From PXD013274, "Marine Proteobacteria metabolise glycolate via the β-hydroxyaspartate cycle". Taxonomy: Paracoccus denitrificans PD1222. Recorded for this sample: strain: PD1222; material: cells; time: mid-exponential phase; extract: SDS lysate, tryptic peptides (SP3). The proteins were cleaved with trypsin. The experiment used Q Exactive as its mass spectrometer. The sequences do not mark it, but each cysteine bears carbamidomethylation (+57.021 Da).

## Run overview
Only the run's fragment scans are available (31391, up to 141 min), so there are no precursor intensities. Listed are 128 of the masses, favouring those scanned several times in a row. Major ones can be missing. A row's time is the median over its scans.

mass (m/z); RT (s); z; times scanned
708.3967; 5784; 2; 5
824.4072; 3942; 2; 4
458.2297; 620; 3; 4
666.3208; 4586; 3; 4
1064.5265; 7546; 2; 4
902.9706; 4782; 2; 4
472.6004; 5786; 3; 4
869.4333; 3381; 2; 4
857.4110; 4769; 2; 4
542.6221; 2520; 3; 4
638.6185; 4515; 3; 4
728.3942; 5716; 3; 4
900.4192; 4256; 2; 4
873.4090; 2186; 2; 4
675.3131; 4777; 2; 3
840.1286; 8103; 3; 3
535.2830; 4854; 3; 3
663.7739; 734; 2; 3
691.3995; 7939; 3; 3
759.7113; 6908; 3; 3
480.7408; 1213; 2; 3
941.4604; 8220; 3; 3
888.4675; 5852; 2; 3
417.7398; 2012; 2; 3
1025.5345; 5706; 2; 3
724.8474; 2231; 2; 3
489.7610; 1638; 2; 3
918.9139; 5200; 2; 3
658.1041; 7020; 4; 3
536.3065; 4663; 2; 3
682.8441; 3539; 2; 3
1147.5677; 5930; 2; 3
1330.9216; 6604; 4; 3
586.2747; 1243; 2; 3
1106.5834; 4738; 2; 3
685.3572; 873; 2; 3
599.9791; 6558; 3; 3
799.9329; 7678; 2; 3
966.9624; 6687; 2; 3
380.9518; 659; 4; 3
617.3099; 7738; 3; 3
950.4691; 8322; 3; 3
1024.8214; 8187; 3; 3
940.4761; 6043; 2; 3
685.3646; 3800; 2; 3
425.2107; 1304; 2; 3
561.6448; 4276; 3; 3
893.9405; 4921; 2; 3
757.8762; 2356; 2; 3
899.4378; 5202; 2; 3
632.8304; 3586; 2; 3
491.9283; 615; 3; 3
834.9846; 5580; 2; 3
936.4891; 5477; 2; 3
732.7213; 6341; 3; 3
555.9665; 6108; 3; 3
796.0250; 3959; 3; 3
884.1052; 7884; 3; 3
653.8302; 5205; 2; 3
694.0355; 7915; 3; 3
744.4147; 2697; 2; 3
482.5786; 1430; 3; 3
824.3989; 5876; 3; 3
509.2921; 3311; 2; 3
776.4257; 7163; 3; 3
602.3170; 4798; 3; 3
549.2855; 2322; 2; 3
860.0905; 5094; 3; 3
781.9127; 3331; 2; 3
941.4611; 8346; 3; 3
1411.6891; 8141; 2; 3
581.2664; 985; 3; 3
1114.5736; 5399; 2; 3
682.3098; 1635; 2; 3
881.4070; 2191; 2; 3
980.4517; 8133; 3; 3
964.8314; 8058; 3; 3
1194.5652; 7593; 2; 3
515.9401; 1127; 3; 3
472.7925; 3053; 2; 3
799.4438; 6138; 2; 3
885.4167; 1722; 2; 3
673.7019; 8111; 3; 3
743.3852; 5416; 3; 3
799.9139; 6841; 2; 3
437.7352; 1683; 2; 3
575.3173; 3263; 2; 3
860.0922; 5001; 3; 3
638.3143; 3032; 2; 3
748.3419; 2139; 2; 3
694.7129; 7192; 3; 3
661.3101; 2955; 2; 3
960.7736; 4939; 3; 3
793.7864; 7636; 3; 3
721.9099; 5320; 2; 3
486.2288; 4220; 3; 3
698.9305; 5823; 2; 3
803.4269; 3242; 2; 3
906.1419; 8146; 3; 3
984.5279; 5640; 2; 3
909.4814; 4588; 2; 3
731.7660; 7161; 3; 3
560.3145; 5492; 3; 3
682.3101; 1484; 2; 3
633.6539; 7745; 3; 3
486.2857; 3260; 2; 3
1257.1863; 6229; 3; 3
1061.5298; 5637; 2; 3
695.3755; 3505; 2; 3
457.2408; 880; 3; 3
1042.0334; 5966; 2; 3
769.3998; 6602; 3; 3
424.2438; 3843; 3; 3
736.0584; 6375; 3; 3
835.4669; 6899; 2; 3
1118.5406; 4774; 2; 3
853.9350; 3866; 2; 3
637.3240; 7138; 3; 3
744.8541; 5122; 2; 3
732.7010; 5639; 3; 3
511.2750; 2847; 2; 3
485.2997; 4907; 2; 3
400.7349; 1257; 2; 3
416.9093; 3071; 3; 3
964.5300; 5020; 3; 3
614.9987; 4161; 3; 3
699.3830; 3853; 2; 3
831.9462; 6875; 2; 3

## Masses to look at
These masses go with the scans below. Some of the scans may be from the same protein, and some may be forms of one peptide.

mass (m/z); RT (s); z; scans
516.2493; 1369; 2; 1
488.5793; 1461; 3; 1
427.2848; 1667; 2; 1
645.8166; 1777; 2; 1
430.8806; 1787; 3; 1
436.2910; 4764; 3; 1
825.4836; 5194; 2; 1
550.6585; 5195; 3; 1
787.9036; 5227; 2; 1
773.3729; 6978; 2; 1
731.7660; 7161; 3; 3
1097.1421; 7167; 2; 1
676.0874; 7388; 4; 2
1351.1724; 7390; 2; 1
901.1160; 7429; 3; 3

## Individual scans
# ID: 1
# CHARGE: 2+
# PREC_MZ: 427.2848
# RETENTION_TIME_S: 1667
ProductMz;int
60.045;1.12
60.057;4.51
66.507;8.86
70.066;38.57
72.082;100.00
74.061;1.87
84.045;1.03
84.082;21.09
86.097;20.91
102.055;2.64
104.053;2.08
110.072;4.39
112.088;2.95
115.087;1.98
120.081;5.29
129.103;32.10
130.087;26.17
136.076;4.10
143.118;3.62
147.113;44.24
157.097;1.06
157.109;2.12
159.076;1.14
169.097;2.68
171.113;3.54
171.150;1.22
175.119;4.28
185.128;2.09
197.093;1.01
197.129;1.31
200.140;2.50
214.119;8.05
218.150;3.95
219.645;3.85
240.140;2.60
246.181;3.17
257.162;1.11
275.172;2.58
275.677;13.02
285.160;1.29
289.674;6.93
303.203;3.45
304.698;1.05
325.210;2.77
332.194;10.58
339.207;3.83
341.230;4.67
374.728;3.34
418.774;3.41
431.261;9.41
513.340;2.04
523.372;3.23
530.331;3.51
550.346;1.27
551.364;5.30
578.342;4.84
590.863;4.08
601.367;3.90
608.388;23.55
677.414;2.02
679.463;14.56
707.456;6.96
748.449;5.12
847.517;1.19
Identified fragments: 147.113 y1, 246.181 y2, 303.203 y3, 513.340 y5, 341.230 b3, 219.645 b4^2, 551.364 b5, 608.388 b6, 304.698 b6^2, 707.456 b7, 129.103 y1-18, 130.087 y1-17, 523.372 a5, 679.463 a7, 418.774 p-17^2, 143.118 int(LG-28), 157.097 int(GV), 171.113 int(LG), 185.128 int(AL), 70.066 P immonium, 72.082 V immonium, 84.082 K-17 immonium, 86.097 L/I immonium, 112.088 R-17 immonium
Possible identities: {"RALPLGVK": "confident, 99%"}
Protein: Thiamine-phosphate diphosphorylase (Pden_0038, A1AY11)

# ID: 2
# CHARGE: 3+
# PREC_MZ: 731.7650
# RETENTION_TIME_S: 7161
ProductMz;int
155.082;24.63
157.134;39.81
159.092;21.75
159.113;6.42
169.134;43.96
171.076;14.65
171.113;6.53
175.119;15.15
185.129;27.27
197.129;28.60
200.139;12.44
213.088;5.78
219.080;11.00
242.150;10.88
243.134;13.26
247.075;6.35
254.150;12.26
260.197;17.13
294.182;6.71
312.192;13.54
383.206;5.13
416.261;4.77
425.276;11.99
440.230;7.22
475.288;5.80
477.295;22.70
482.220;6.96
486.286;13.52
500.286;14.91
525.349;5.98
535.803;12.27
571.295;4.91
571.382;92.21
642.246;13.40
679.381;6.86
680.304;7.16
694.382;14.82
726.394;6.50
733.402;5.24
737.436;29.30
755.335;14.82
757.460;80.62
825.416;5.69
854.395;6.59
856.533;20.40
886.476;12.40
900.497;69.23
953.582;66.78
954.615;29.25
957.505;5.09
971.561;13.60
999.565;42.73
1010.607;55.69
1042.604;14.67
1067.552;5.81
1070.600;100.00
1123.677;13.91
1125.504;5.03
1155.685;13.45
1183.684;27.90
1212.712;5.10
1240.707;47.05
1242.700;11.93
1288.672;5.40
Identified fragments: 260.197 y2, 571.382 y5, 757.460 y6, 856.533 y7, 953.582 y8, 477.295 y8^2, 1010.607 y9, 185.129 b2, 525.349 b5, 737.436 b7, 900.497 b8, 999.565 b9, 500.286 b9^2, 1070.600 b10, 535.803 b10^2, 1183.684 b11, 1240.707 b12, 157.134 a2, 1042.604 a10, 1155.685 a11, 1212.712 a12, 155.082 int(GP), 169.134 int(PV-28), 171.113 int(VA), 197.129 int(PV), 213.088 int(PD), 242.150 int(ALG), 254.150 int(GPV), 294.182 int(PTI-18), 312.192 int(PTI), 383.206 int(PVW), 425.276 int(PTIL), 440.230 int(GPVW), 159.092 W immonium
Possible identities: {"ALALRPDYVALGPVWPTILK": "confident, 99%"}
Protein: Thiamine-phosphate diphosphorylase (Pden_0038, A1AY11)

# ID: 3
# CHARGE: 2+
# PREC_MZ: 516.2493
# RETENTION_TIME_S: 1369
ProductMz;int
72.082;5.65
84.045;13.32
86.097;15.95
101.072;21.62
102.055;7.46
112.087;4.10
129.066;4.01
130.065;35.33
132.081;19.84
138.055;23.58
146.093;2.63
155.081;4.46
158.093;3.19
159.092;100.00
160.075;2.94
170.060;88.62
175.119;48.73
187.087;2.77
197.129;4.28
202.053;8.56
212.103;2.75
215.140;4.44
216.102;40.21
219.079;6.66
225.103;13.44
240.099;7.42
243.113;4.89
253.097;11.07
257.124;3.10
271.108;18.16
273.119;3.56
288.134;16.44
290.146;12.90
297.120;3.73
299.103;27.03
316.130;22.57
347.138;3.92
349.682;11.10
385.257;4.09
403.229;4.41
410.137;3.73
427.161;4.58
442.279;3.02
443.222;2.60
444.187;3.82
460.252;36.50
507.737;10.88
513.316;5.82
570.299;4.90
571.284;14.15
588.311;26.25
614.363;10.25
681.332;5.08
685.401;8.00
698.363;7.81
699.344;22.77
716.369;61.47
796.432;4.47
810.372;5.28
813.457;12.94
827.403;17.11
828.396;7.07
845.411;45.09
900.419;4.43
Identified fragments: 175.119 y1, 290.146 y2, 403.229 y3, 460.252 y4, 588.311 y5, 716.369 y6, 845.411 y7, 316.130 b2, 444.187 b3, 158.093 y1-17, 273.119 y2-17, 443.222 y4-17, 570.299 y5-18, 571.284 y5-17, 698.363 y6-18, 699.344 y6-17, 349.682 y6-18^2, 827.403 y7-18, 427.161 b3-17, 288.134 a2, 507.737 p-17^2, 257.124 int(QQ), 84.045 E-18 immonium, 86.097 L/I immonium, 101.072 Q immonium, 102.055 E immonium, 112.087 R-17 immonium, 159.092 W immonium
Possible identities: {"WEQQGLDR": "confident, 99%"}
Protein: Thiamine-phosphate diphosphorylase (Pden_0038, A1AY11)
Looks chimeric with: AM[Oxidation]QATGAPIR, 2+, precursor 516.27. Ions: 219.079 b2, 347.138 b3, 385.257 y3, 513.316 y5, 614.363 y6, 685.401 y7, 813.457 y8

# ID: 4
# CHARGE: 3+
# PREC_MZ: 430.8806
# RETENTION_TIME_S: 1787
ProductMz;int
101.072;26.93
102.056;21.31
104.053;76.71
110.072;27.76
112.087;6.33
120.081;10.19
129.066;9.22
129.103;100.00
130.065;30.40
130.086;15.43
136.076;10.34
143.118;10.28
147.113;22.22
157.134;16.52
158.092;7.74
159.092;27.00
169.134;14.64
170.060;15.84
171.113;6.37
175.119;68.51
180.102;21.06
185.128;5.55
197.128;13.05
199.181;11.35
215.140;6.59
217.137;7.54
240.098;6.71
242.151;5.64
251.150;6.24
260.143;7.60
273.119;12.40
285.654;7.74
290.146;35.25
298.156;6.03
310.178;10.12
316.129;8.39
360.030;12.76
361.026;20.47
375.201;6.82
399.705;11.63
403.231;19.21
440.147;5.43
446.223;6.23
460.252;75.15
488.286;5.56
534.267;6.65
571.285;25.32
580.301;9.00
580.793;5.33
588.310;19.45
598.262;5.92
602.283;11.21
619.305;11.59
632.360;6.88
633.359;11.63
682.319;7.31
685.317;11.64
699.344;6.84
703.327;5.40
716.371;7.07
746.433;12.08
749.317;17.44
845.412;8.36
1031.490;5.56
Relative to scan 3, the neutral mass is about 259.14 Da heavier. The peaks in common include that scan's y1, y2, y3, y4, y5, y6 and y7. Shifted by that mass: that scan's b3 to 703.327 (b5 here).
Identified fragments: 175.119 y1, 290.146 y2, 403.231 y3, 460.252 y4, 588.310 y5, 716.371 y6, 845.412 y7, 1031.490 y8, 580.301 y9^2, 260.143 b2, 446.223 b3, 703.327 b5, 158.092 y1-17, 273.119 y2-17, 571.285 y5-17, 285.654 y5-18^2, 699.344 y6-17, 685.317 b5-18, 143.118 int(GL-28), 171.113 int(GL), 316.129 int(WE), 101.072 Q immonium, 102.056 E immonium, 104.053 M immonium, 112.087 R-17 immonium, 159.092 W immonium
Possible identities: {"MKWEQQGLDR": "confident, 99%"}
Protein: Thiamine-phosphate diphosphorylase (Pden_0038, A1AY11)

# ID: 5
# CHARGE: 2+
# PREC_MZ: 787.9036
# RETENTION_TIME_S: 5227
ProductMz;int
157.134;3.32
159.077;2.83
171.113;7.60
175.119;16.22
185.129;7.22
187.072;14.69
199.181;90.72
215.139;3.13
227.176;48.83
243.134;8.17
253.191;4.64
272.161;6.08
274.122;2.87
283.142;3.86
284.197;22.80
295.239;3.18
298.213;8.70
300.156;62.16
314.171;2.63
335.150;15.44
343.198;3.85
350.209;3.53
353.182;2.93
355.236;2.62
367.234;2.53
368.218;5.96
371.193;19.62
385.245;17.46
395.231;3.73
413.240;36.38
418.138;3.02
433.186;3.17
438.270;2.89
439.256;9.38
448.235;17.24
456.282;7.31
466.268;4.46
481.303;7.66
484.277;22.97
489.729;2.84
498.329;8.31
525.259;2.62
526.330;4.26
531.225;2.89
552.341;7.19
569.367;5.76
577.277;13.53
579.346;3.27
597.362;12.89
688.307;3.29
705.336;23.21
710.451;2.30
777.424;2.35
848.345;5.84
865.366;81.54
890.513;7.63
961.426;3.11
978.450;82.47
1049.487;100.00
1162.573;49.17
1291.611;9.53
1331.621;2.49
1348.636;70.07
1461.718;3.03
Identified fragments: 175.119 y1, 335.150 y2, 448.235 y3, 577.277 y4, 705.336 y5, 865.366 y6, 433.186 y6^2, 978.450 y7, 489.729 y7^2, 1049.487 y8, 1162.573 y9, 1291.611 y10, 1348.636 y11, 1461.718 y12, 227.176 b2, 284.197 b3, 413.240 b4, 597.362 b6, 710.451 b7, 688.307 y5-17, 848.345 y6-17, 961.426 y7-17, 1331.621 y11-17, 395.231 b4-18, 579.346 b6-18, 199.181 a2, 385.245 a4, 569.367 a6, 157.134 int(LA-28), 159.077 int(GE-28), 171.113 int(LG), 185.129 int(LA), 187.072 int(GE), 215.139 int(EL-28), 243.134 int(EL), 274.122 int(LC), 298.213 int(LAL), 300.156 int(LGE), 314.171 int(ELA), 353.182 int(QEL-18), 371.193 int(QEL), 418.138 int(CQE), 531.225 int(LCQE)
Possible identities: {"LLGELALCQELCR": "confident, 99%"}
Protein: Thiamine-phosphate diphosphorylase (Pden_0038, A1AY11)

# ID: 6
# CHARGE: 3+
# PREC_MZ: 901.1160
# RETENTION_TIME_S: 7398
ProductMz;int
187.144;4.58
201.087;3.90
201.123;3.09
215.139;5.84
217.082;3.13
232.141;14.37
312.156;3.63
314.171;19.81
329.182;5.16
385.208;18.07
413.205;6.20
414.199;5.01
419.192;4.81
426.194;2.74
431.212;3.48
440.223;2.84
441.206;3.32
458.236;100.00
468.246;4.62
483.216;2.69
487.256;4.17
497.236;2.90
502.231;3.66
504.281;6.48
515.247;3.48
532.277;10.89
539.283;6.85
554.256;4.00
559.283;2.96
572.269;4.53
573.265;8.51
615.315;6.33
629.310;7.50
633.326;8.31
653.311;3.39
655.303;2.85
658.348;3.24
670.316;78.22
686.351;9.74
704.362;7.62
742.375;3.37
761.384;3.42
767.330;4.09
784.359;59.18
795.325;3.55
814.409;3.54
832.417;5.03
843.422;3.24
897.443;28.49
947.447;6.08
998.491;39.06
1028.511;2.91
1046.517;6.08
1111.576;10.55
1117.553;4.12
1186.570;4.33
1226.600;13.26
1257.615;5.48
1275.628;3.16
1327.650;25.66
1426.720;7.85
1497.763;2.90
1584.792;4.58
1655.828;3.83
Identified fragments: 232.141 y2, 458.236 y4, 573.265 y5, 670.316 y6, 784.359 y7, 897.443 y8, 998.491 y9, 1111.576 y10, 1226.600 y11, 1327.650 y12, 1426.720 y13, 1497.763 y14, 1584.792 y15, 1655.828 y16, 314.171 b3, 385.208 b4, 532.277 b5, 633.326 b6, 704.362 b7, 761.384 b8, 832.417 b9, 947.447 b10, 1046.517 b11, 1117.553 b12, 1275.628 b14, 440.223 y4-18, 441.206 y4-17, 767.330 y7-17, 615.315 b6-18, 686.351 b7-18, 814.409 b9-18, 1028.511 b11-18, 1186.570 b13-18, 1257.615 b14-18, 504.281 a5, 187.144 int(IT-28), 201.087 int(EA), 201.123 int(VT), 215.139 int(IT), 217.082 int(TD), 329.182 int(TLN), 431.212 int(TDIT)
Possible identities: {"ALEAFTAGADVASAVTDITLNPDPEGR": "confident, 99%"}
Protein: Thiamine-phosphate diphosphorylase (Pden_0038, A1AY11)

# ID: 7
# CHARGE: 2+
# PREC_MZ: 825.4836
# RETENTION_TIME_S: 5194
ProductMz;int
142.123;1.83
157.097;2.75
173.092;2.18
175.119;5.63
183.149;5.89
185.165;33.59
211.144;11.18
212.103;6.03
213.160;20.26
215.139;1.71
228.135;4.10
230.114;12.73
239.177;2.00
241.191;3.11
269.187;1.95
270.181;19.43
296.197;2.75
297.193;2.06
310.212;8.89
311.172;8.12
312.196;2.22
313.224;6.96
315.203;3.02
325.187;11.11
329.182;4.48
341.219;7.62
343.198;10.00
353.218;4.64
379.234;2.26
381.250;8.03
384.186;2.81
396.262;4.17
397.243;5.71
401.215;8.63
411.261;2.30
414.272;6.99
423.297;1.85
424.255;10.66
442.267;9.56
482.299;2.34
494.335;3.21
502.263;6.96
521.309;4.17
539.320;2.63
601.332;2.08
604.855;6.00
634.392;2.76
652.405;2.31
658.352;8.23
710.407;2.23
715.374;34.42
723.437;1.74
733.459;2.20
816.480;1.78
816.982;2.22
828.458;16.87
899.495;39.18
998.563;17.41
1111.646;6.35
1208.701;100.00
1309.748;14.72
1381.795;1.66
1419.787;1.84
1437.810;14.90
Identified fragments: 175.119 y1, 401.215 y3, 502.263 y4, 601.332 y5, 658.352 y6, 715.374 y7, 828.458 y8, 899.495 y9, 998.563 y10, 1111.646 y11, 1208.701 y12, 604.855 y12^2, 1309.748 y13, 1437.810 y15, 213.160 b2, 270.181 b3, 341.219 b4, 442.267 b5, 539.320 b6, 652.405 b7, 384.186 y3-17, 1419.787 y15-18, 710.407 y15-18^2, 424.255 b5-18, 521.309 b6-18, 634.392 b7-18, 733.459 b8-18, 185.165 a2, 313.224 a4, 414.272 a5, 816.480 p-18^2, 157.097 int(VG), 173.092 int(AT), 183.149 int(PL-28), 211.144 int(PL), 212.103 int(GAT-18), 228.135 int(VGA), 230.114 int(GAT), 310.212 int(PLV), 329.182 int(VGAT), 381.250 int(PLVA), 411.261 int(TPLV), 494.335 int(PLVAI), 816.982 p-18^2 isotope
Possible identities: {"LVGATPLVAIGGVTPER": "confident, 99%"}
Protein: Thiamine-phosphate diphosphorylase (Pden_0038, A1AY11)

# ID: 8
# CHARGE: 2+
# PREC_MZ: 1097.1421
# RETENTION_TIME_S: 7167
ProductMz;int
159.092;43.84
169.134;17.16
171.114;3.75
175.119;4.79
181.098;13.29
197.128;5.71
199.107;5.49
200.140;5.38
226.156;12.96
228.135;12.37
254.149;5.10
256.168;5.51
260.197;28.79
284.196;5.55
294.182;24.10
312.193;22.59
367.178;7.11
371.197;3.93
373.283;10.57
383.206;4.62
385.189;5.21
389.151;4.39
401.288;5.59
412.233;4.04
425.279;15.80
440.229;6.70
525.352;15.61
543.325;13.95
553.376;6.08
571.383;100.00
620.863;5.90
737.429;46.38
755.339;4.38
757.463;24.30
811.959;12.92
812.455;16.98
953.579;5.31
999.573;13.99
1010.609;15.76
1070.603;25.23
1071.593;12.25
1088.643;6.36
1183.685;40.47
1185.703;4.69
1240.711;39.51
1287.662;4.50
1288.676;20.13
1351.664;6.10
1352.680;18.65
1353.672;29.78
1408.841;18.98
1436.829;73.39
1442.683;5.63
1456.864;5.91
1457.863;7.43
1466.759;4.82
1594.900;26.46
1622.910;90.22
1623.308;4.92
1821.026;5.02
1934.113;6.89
The same neutral mass as scan 2, in a different charge state and at about the same time. Recurring here: scan 2's b10, b11, b12, y2, y5, y6, y8 and y9.
Identified fragments: 260.197 y2, 373.283 y3, 571.383 y5, 757.463 y6, 953.579 y8, 1010.609 y9, 1456.864 y13, 256.168 b3, 525.352 b5, 737.429 b7, 999.573 b9, 1070.603 b10, 1183.685 b11, 1240.711 b12, 620.863 b12^2, 1436.829 b14, 1622.910 b15, 811.959 b15^2, 1821.026 b17, 1934.113 b18, 553.376 y5-18, 1408.841 a14, 1088.643 p-17^2, 169.134 int(PV-28), 171.114 int(VA), 181.098 int(PT-18), 197.128 int(PV), 199.107 int(PT), 254.149 int(GPV), 284.196 int(VAL), 294.182 int(PTI-18), 312.193 int(PTI), 367.178 int(WPT-18), 383.206 int(PVW), 385.189 int(WPT), 425.279 int(PTIL), 440.229 int(GPVW), 159.092 W immonium, 812.455 b15^2 isotope, 1457.863 y13 isotope
Possible identities: {"ALALRPDYVALGPVWPTILK": "confident, 99%"}
Protein: Thiamine-phosphate diphosphorylase (Pden_0038, A1AY11)

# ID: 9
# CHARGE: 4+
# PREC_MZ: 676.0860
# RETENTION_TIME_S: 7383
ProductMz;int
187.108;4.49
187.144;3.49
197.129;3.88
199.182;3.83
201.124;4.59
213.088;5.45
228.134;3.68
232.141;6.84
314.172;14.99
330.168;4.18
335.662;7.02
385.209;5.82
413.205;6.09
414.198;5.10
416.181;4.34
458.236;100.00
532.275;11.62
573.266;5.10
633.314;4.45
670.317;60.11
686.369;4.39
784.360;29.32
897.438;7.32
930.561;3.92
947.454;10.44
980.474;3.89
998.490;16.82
The same neutral mass as scan 6, at another charge and at about the same time. Shared peaks include that scan's b10, y2, y4, y5, y6, y7, y8 and y9.
Identified fragments: 232.141 y2, 458.236 y4, 573.266 y5, 670.317 y6, 335.662 y6^2, 784.360 y7, 897.438 y8, 998.490 y9, 314.172 b3, 385.209 b4, 532.275 b5, 947.454 b10, 980.474 y9-18, 201.124 int(VT), 213.088 int(PD), 228.134 int(LN), 330.168 int(TDI)
Possible identities: {"ALEAFTAGADVASAVTDITLNPDPEGR": "fairly confident, 90%"}
Protein: Thiamine-phosphate diphosphorylase (Pden_0038, A1AY11)

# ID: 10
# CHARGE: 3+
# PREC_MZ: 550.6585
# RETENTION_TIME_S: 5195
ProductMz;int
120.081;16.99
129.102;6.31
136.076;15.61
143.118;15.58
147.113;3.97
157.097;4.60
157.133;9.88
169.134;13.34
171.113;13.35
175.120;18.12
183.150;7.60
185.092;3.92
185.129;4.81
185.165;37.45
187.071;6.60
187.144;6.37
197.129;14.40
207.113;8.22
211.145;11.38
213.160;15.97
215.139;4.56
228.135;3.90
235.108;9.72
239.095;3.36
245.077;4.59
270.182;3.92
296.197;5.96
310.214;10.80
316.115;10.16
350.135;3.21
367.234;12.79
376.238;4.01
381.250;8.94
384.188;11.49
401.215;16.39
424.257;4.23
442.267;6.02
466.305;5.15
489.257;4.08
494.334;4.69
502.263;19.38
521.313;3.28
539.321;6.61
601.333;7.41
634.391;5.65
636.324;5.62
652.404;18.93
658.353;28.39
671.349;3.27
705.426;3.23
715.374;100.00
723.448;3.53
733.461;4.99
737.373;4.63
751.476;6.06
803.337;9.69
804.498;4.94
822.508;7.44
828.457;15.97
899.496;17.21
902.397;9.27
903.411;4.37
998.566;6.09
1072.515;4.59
The same neutral mass as scan 7, in a different charge state and at about the same time. Recurring here: scan 7's y3, y4, y5, y6, y7, y8, y9 and y10.
Identified fragments: 175.120 y1, 401.215 y3, 502.263 y4, 601.333 y5, 658.353 y6, 715.374 y7, 828.457 y8, 899.496 y9, 998.566 y10, 213.160 b2, 270.182 b3, 442.267 b5, 539.321 b6, 652.404 b7, 751.476 b8, 822.508 b9, 384.188 y3-17, 424.257 b5-18, 521.313 b6-18, 634.391 b7-18, 733.461 b8-18, 804.498 b9-18, 185.165 a2, 129.102 int(VG-28), 143.118 int(VA-28), 157.097 int(VG), 157.133 int(AI-28), 171.113 int(VA), 183.150 int(PL-28), 185.129 int(AI), 211.145 int(PL), 228.135 int(VGA), 310.214 int(PLV), 381.250 int(PLVA), 494.334 int(PLVAI)
Possible identities: {"LVGATPLVAIGGVTPER": "confident, 99%"}
Protein: Thiamine-phosphate diphosphorylase (Pden_0038, A1AY11)

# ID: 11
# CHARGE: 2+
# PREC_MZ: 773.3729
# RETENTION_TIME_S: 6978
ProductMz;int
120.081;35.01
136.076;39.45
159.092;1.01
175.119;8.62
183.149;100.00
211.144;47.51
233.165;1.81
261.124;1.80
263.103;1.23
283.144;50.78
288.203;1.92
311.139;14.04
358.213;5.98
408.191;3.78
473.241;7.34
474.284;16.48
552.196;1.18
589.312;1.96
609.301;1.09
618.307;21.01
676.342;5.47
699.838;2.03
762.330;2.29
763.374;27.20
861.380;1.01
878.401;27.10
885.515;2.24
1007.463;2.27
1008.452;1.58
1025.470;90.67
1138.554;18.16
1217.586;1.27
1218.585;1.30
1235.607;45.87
Identified fragments: 175.119 y1, 288.203 y2, 474.284 y3, 589.312 y4, 676.342 y5, 763.374 y6, 878.401 y7, 1025.470 y8, 1138.554 y9, 1235.607 y10, 618.307 y10^2, 699.838 y11^2, 311.139 b2, 408.191 b3, 861.380 y7-17, 1007.463 y8-18, 1008.452 y8-17, 1217.586 y10-18, 1218.585 y10-17, 609.301 y10-18^2, 283.144 a2, 183.149 int(PI-28), 211.144 int(PI), 261.124 int(YP), 263.103 int(FD), 358.213 int(PIF), 473.241 int(PIFD), 120.081 F immonium, 136.076 Y immonium, 159.092 W immonium
Possible identities: {"FYPIFDSSDWLR": "confident, 99%"}
Protein: Thiamine-phosphate diphosphorylase (Pden_0038, A1AY11)

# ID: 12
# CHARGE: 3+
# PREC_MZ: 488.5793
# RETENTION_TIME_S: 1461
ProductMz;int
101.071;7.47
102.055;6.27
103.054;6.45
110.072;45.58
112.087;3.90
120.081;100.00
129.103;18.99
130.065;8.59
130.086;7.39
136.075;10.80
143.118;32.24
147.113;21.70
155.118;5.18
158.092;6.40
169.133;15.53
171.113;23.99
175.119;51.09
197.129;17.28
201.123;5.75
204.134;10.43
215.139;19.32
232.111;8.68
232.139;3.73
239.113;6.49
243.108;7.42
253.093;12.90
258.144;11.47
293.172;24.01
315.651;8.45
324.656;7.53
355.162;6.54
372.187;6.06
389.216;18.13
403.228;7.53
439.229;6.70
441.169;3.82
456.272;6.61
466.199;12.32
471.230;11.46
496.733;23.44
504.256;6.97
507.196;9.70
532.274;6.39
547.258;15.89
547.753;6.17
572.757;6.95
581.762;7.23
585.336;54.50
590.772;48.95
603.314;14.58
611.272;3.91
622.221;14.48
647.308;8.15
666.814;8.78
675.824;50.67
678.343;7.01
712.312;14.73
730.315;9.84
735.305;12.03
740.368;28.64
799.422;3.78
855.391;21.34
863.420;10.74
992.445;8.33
Identified fragments: 175.119 y1, 403.228 y3, 532.274 y4, 603.314 y5, 740.368 y6, 855.391 y7, 992.445 y8, 496.733 y8^2, 547.258 y9^2, 590.772 y10^2, 647.308 y11^2, 675.824 y12^2, 171.113 b2, 158.092 y1-17, 581.762 y10-18^2, 666.814 y12-18^2, 143.118 a2, 201.123 int(IS), 239.113 int(TH), 253.093 int(HD), 258.144 int(GIS), 439.229 int(ISTH), 102.055 E immonium, 110.072 H immonium, 112.087 R-17 immonium
Possible identities: {"LGISTHDHAELDR": "confident, 99%"}
Protein: Thiamine-phosphate diphosphorylase (Pden_0038, A1AY11)

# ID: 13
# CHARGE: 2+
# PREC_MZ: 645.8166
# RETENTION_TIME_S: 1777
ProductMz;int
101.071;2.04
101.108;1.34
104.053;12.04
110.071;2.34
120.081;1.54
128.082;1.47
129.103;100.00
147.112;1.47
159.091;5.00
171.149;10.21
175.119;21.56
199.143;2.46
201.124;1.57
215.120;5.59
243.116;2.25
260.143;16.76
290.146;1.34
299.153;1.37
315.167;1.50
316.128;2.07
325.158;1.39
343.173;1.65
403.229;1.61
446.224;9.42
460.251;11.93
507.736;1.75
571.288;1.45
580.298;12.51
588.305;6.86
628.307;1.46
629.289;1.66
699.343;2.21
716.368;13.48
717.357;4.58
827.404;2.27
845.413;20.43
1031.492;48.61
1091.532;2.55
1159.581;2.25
The same neutral mass as scan 4, in a different charge state and at about the same time. The peaks in common include that scan's y2, y3, y4, y5, y6, y7, y8 and y9^2.
Identified fragments: 175.119 y1, 290.146 y2, 403.229 y3, 460.251 y4, 588.305 y5, 716.368 y6, 845.413 y7, 1031.492 y8, 1159.581 y9, 580.298 y9^2, 260.143 b2, 446.224 b3, 571.288 y5-17, 699.343 y6-17, 827.404 y7-18, 507.736 y8-17^2, 243.116 b2-17, 316.128 int(WE), 101.071 Q immonium, 101.108 K immonium, 104.053 M immonium, 159.091 W immonium
Possible identities: {"MKWEQQGLDR": "confident, 99%"}
Protein: Thiamine-phosphate diphosphorylase (Pden_0038, A1AY11)

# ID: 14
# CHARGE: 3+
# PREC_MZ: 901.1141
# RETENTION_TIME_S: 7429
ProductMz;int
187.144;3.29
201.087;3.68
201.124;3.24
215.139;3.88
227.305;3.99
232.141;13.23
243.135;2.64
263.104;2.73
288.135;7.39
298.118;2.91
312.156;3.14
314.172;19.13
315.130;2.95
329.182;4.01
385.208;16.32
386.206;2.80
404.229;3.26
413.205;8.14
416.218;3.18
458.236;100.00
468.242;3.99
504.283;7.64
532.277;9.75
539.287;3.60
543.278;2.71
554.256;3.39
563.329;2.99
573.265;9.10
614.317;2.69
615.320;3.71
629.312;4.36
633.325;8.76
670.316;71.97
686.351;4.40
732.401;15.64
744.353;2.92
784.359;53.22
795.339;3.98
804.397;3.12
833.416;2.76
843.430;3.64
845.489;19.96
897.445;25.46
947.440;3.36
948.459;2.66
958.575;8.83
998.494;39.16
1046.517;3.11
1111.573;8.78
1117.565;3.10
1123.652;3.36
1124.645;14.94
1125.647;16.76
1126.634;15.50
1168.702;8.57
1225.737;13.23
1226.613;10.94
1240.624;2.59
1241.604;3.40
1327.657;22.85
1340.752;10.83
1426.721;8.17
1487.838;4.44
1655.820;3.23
Same neutral mass as scan 9, in a different charge state. The peaks in common include scan 9's b10, y2, y4, y5, y6, y7, y8 and y9.
Identified fragments: 232.141 y2, 458.236 y4, 573.265 y5, 670.316 y6, 784.359 y7, 897.445 y8, 998.494 y9, 1111.573 y10, 1226.613 y11, 1327.657 y12, 1426.721 y13, 1655.820 y16, 314.172 b3, 385.208 b4, 532.277 b5, 633.325 b6, 947.440 b10, 1046.517 b11, 1117.565 b12, 615.320 b6-18, 686.351 b7-18, 504.283 a5, 187.144 int(IT-28), 201.087 int(EA), 201.124 int(VT), 215.139 int(IT), 243.135 int(LE), 315.130 int(AGAD), 329.182 int(TLN)
Possible identities: {"ALEAFTAGADVASAVTDITLNPDPEGR": "confident, 99%"}
Protein: Thiamine-phosphate diphosphorylase (Pden_0038, A1AY11)

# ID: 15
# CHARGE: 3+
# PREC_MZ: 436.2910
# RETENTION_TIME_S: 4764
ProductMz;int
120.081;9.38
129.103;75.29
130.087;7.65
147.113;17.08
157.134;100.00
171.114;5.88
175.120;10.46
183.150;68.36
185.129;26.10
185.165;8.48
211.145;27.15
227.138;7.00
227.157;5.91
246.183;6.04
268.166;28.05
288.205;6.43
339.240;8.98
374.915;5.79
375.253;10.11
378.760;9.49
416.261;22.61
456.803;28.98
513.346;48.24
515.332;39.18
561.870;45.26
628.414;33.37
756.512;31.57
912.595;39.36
Identified fragments: 175.120 y1, 288.205 y2, 416.261 y3, 515.332 y4, 628.414 y5, 756.512 y6, 378.760 y6^2, 912.595 y8, 456.803 y8^2, 513.346 y9^2, 561.870 y10^2, 374.915 y10^3, 185.129 b2, 157.134 a2, 171.114 int(LG), 183.150 int(LP-28), 211.145 int(LP), 268.166 int(PLG)
Possible identities: {"ALPLGVKLVQIR": "confident, 99%"}
Protein: Thiamine-phosphate diphosphorylase (Pden_0038, A1AY11)

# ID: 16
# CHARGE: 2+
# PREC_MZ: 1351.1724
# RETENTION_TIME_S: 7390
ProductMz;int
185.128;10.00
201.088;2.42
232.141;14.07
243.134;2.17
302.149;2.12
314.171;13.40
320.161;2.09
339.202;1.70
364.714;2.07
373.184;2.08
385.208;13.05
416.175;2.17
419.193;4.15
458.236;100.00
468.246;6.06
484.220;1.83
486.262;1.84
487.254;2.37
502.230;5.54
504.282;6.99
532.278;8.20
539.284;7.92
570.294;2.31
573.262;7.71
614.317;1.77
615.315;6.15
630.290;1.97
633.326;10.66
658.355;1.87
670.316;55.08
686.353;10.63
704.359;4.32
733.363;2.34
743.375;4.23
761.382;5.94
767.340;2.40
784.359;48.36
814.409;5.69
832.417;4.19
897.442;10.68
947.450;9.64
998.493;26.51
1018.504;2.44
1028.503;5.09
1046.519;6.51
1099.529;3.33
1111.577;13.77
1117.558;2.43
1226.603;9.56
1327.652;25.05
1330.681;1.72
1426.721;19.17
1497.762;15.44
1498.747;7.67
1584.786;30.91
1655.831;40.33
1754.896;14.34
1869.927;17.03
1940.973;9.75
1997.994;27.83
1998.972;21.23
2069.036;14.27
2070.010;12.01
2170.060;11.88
The same neutral mass as scan 6, at another charge and at about the same time. Recurring here: scan 6's y9, y10, y11, y12, y13, y14, y15 and y16.
Identified fragments: 232.141 y2, 458.236 y4, 573.262 y5, 670.316 y6, 784.359 y7, 897.442 y8, 998.493 y9, 1111.577 y10, 1226.603 y11, 1327.652 y12, 1426.721 y13, 1497.762 y14, 1584.786 y15, 1655.831 y16, 1754.896 y17, 1869.927 y18, 1940.973 y19, 1997.994 y20, 2069.036 y21, 2170.060 y22, 185.128 b2, 314.171 b3, 385.208 b4, 532.278 b5, 633.326 b6, 704.359 b7, 761.382 b8, 832.417 b9, 947.450 b10, 1046.519 b11, 1117.558 b12, 767.340 y7-17, 615.315 b6-18, 686.353 b7-18, 743.375 b8-18, 814.409 b9-18, 1028.503 b11-18, 504.282 a5, 201.088 int(EA), 243.134 int(LE), 302.149 int(AFT-18), 320.161 int(AFT)
Possible identities: {"ALEAFTAGADVASAVTDITLNPDPEGR": "confident, 99%"}
Protein: Thiamine-phosphate diphosphorylase (Pden_0038, A1AY11)

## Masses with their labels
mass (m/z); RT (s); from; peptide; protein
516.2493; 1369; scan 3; WEQQGLDR; Thiamine-phosphate diphosphorylase (A1AY11)
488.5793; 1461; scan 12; LGISTHDHAELDR; Thiamine-phosphate diphosphorylase (A1AY11)
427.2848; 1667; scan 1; RALPLGVK; Thiamine-phosphate diphosphorylase (A1AY11)
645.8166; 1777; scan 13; MKWEQQGLDR; Thiamine-phosphate diphosphorylase (A1AY11)
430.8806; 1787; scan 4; MKWEQQGLDR; Thiamine-phosphate diphosphorylase (A1AY11)
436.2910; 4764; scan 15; ALPLGVKLVQIR; Thiamine-phosphate diphosphorylase (A1AY11)
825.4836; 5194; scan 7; LVGATPLVAIGGVTPER; Thiamine-phosphate diphosphorylase (A1AY11)
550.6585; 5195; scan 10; LVGATPLVAIGGVTPER; Thiamine-phosphate diphosphorylase (A1AY11)
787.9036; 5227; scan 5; LLGELALCQELCR; Thiamine-phosphate diphosphorylase (A1AY11)
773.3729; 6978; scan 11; FYPIFDSSDWLR; Thiamine-phosphate diphosphorylase (A1AY11)
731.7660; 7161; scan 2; ALALRPDYVALGPVWPTILK; Thiamine-phosphate diphosphorylase (A1AY11)
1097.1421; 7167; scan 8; ALALRPDYVALGPVWPTILK; Thiamine-phosphate diphosphorylase (A1AY11)
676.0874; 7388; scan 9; ALEAFTAGADVASAVTDITLNPDPEGR; Thiamine-phosphate diphosphorylase (A1AY11)
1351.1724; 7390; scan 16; ALEAFTAGADVASAVTDITLNPDPEGR; Thiamine-phosphate diphosphorylase (A1AY11)
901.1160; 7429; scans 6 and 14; ALEAFTAGADVASAVTDITLNPDPEGR; Thiamine-phosphate diphosphorylase (A1AY11)

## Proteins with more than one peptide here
- Scans 1, 2, 3, 4, 5, 6, 7, 8, 9, 10, 11, 12, 13, 14, 15 and 16: 10 peptides of Thiamine-phosphate diphosphorylase (Pden_0038, A1AY11). These scans cover residues 6-30, 39-51, 96-128, 130-139 and 146-189 of its 198 residues.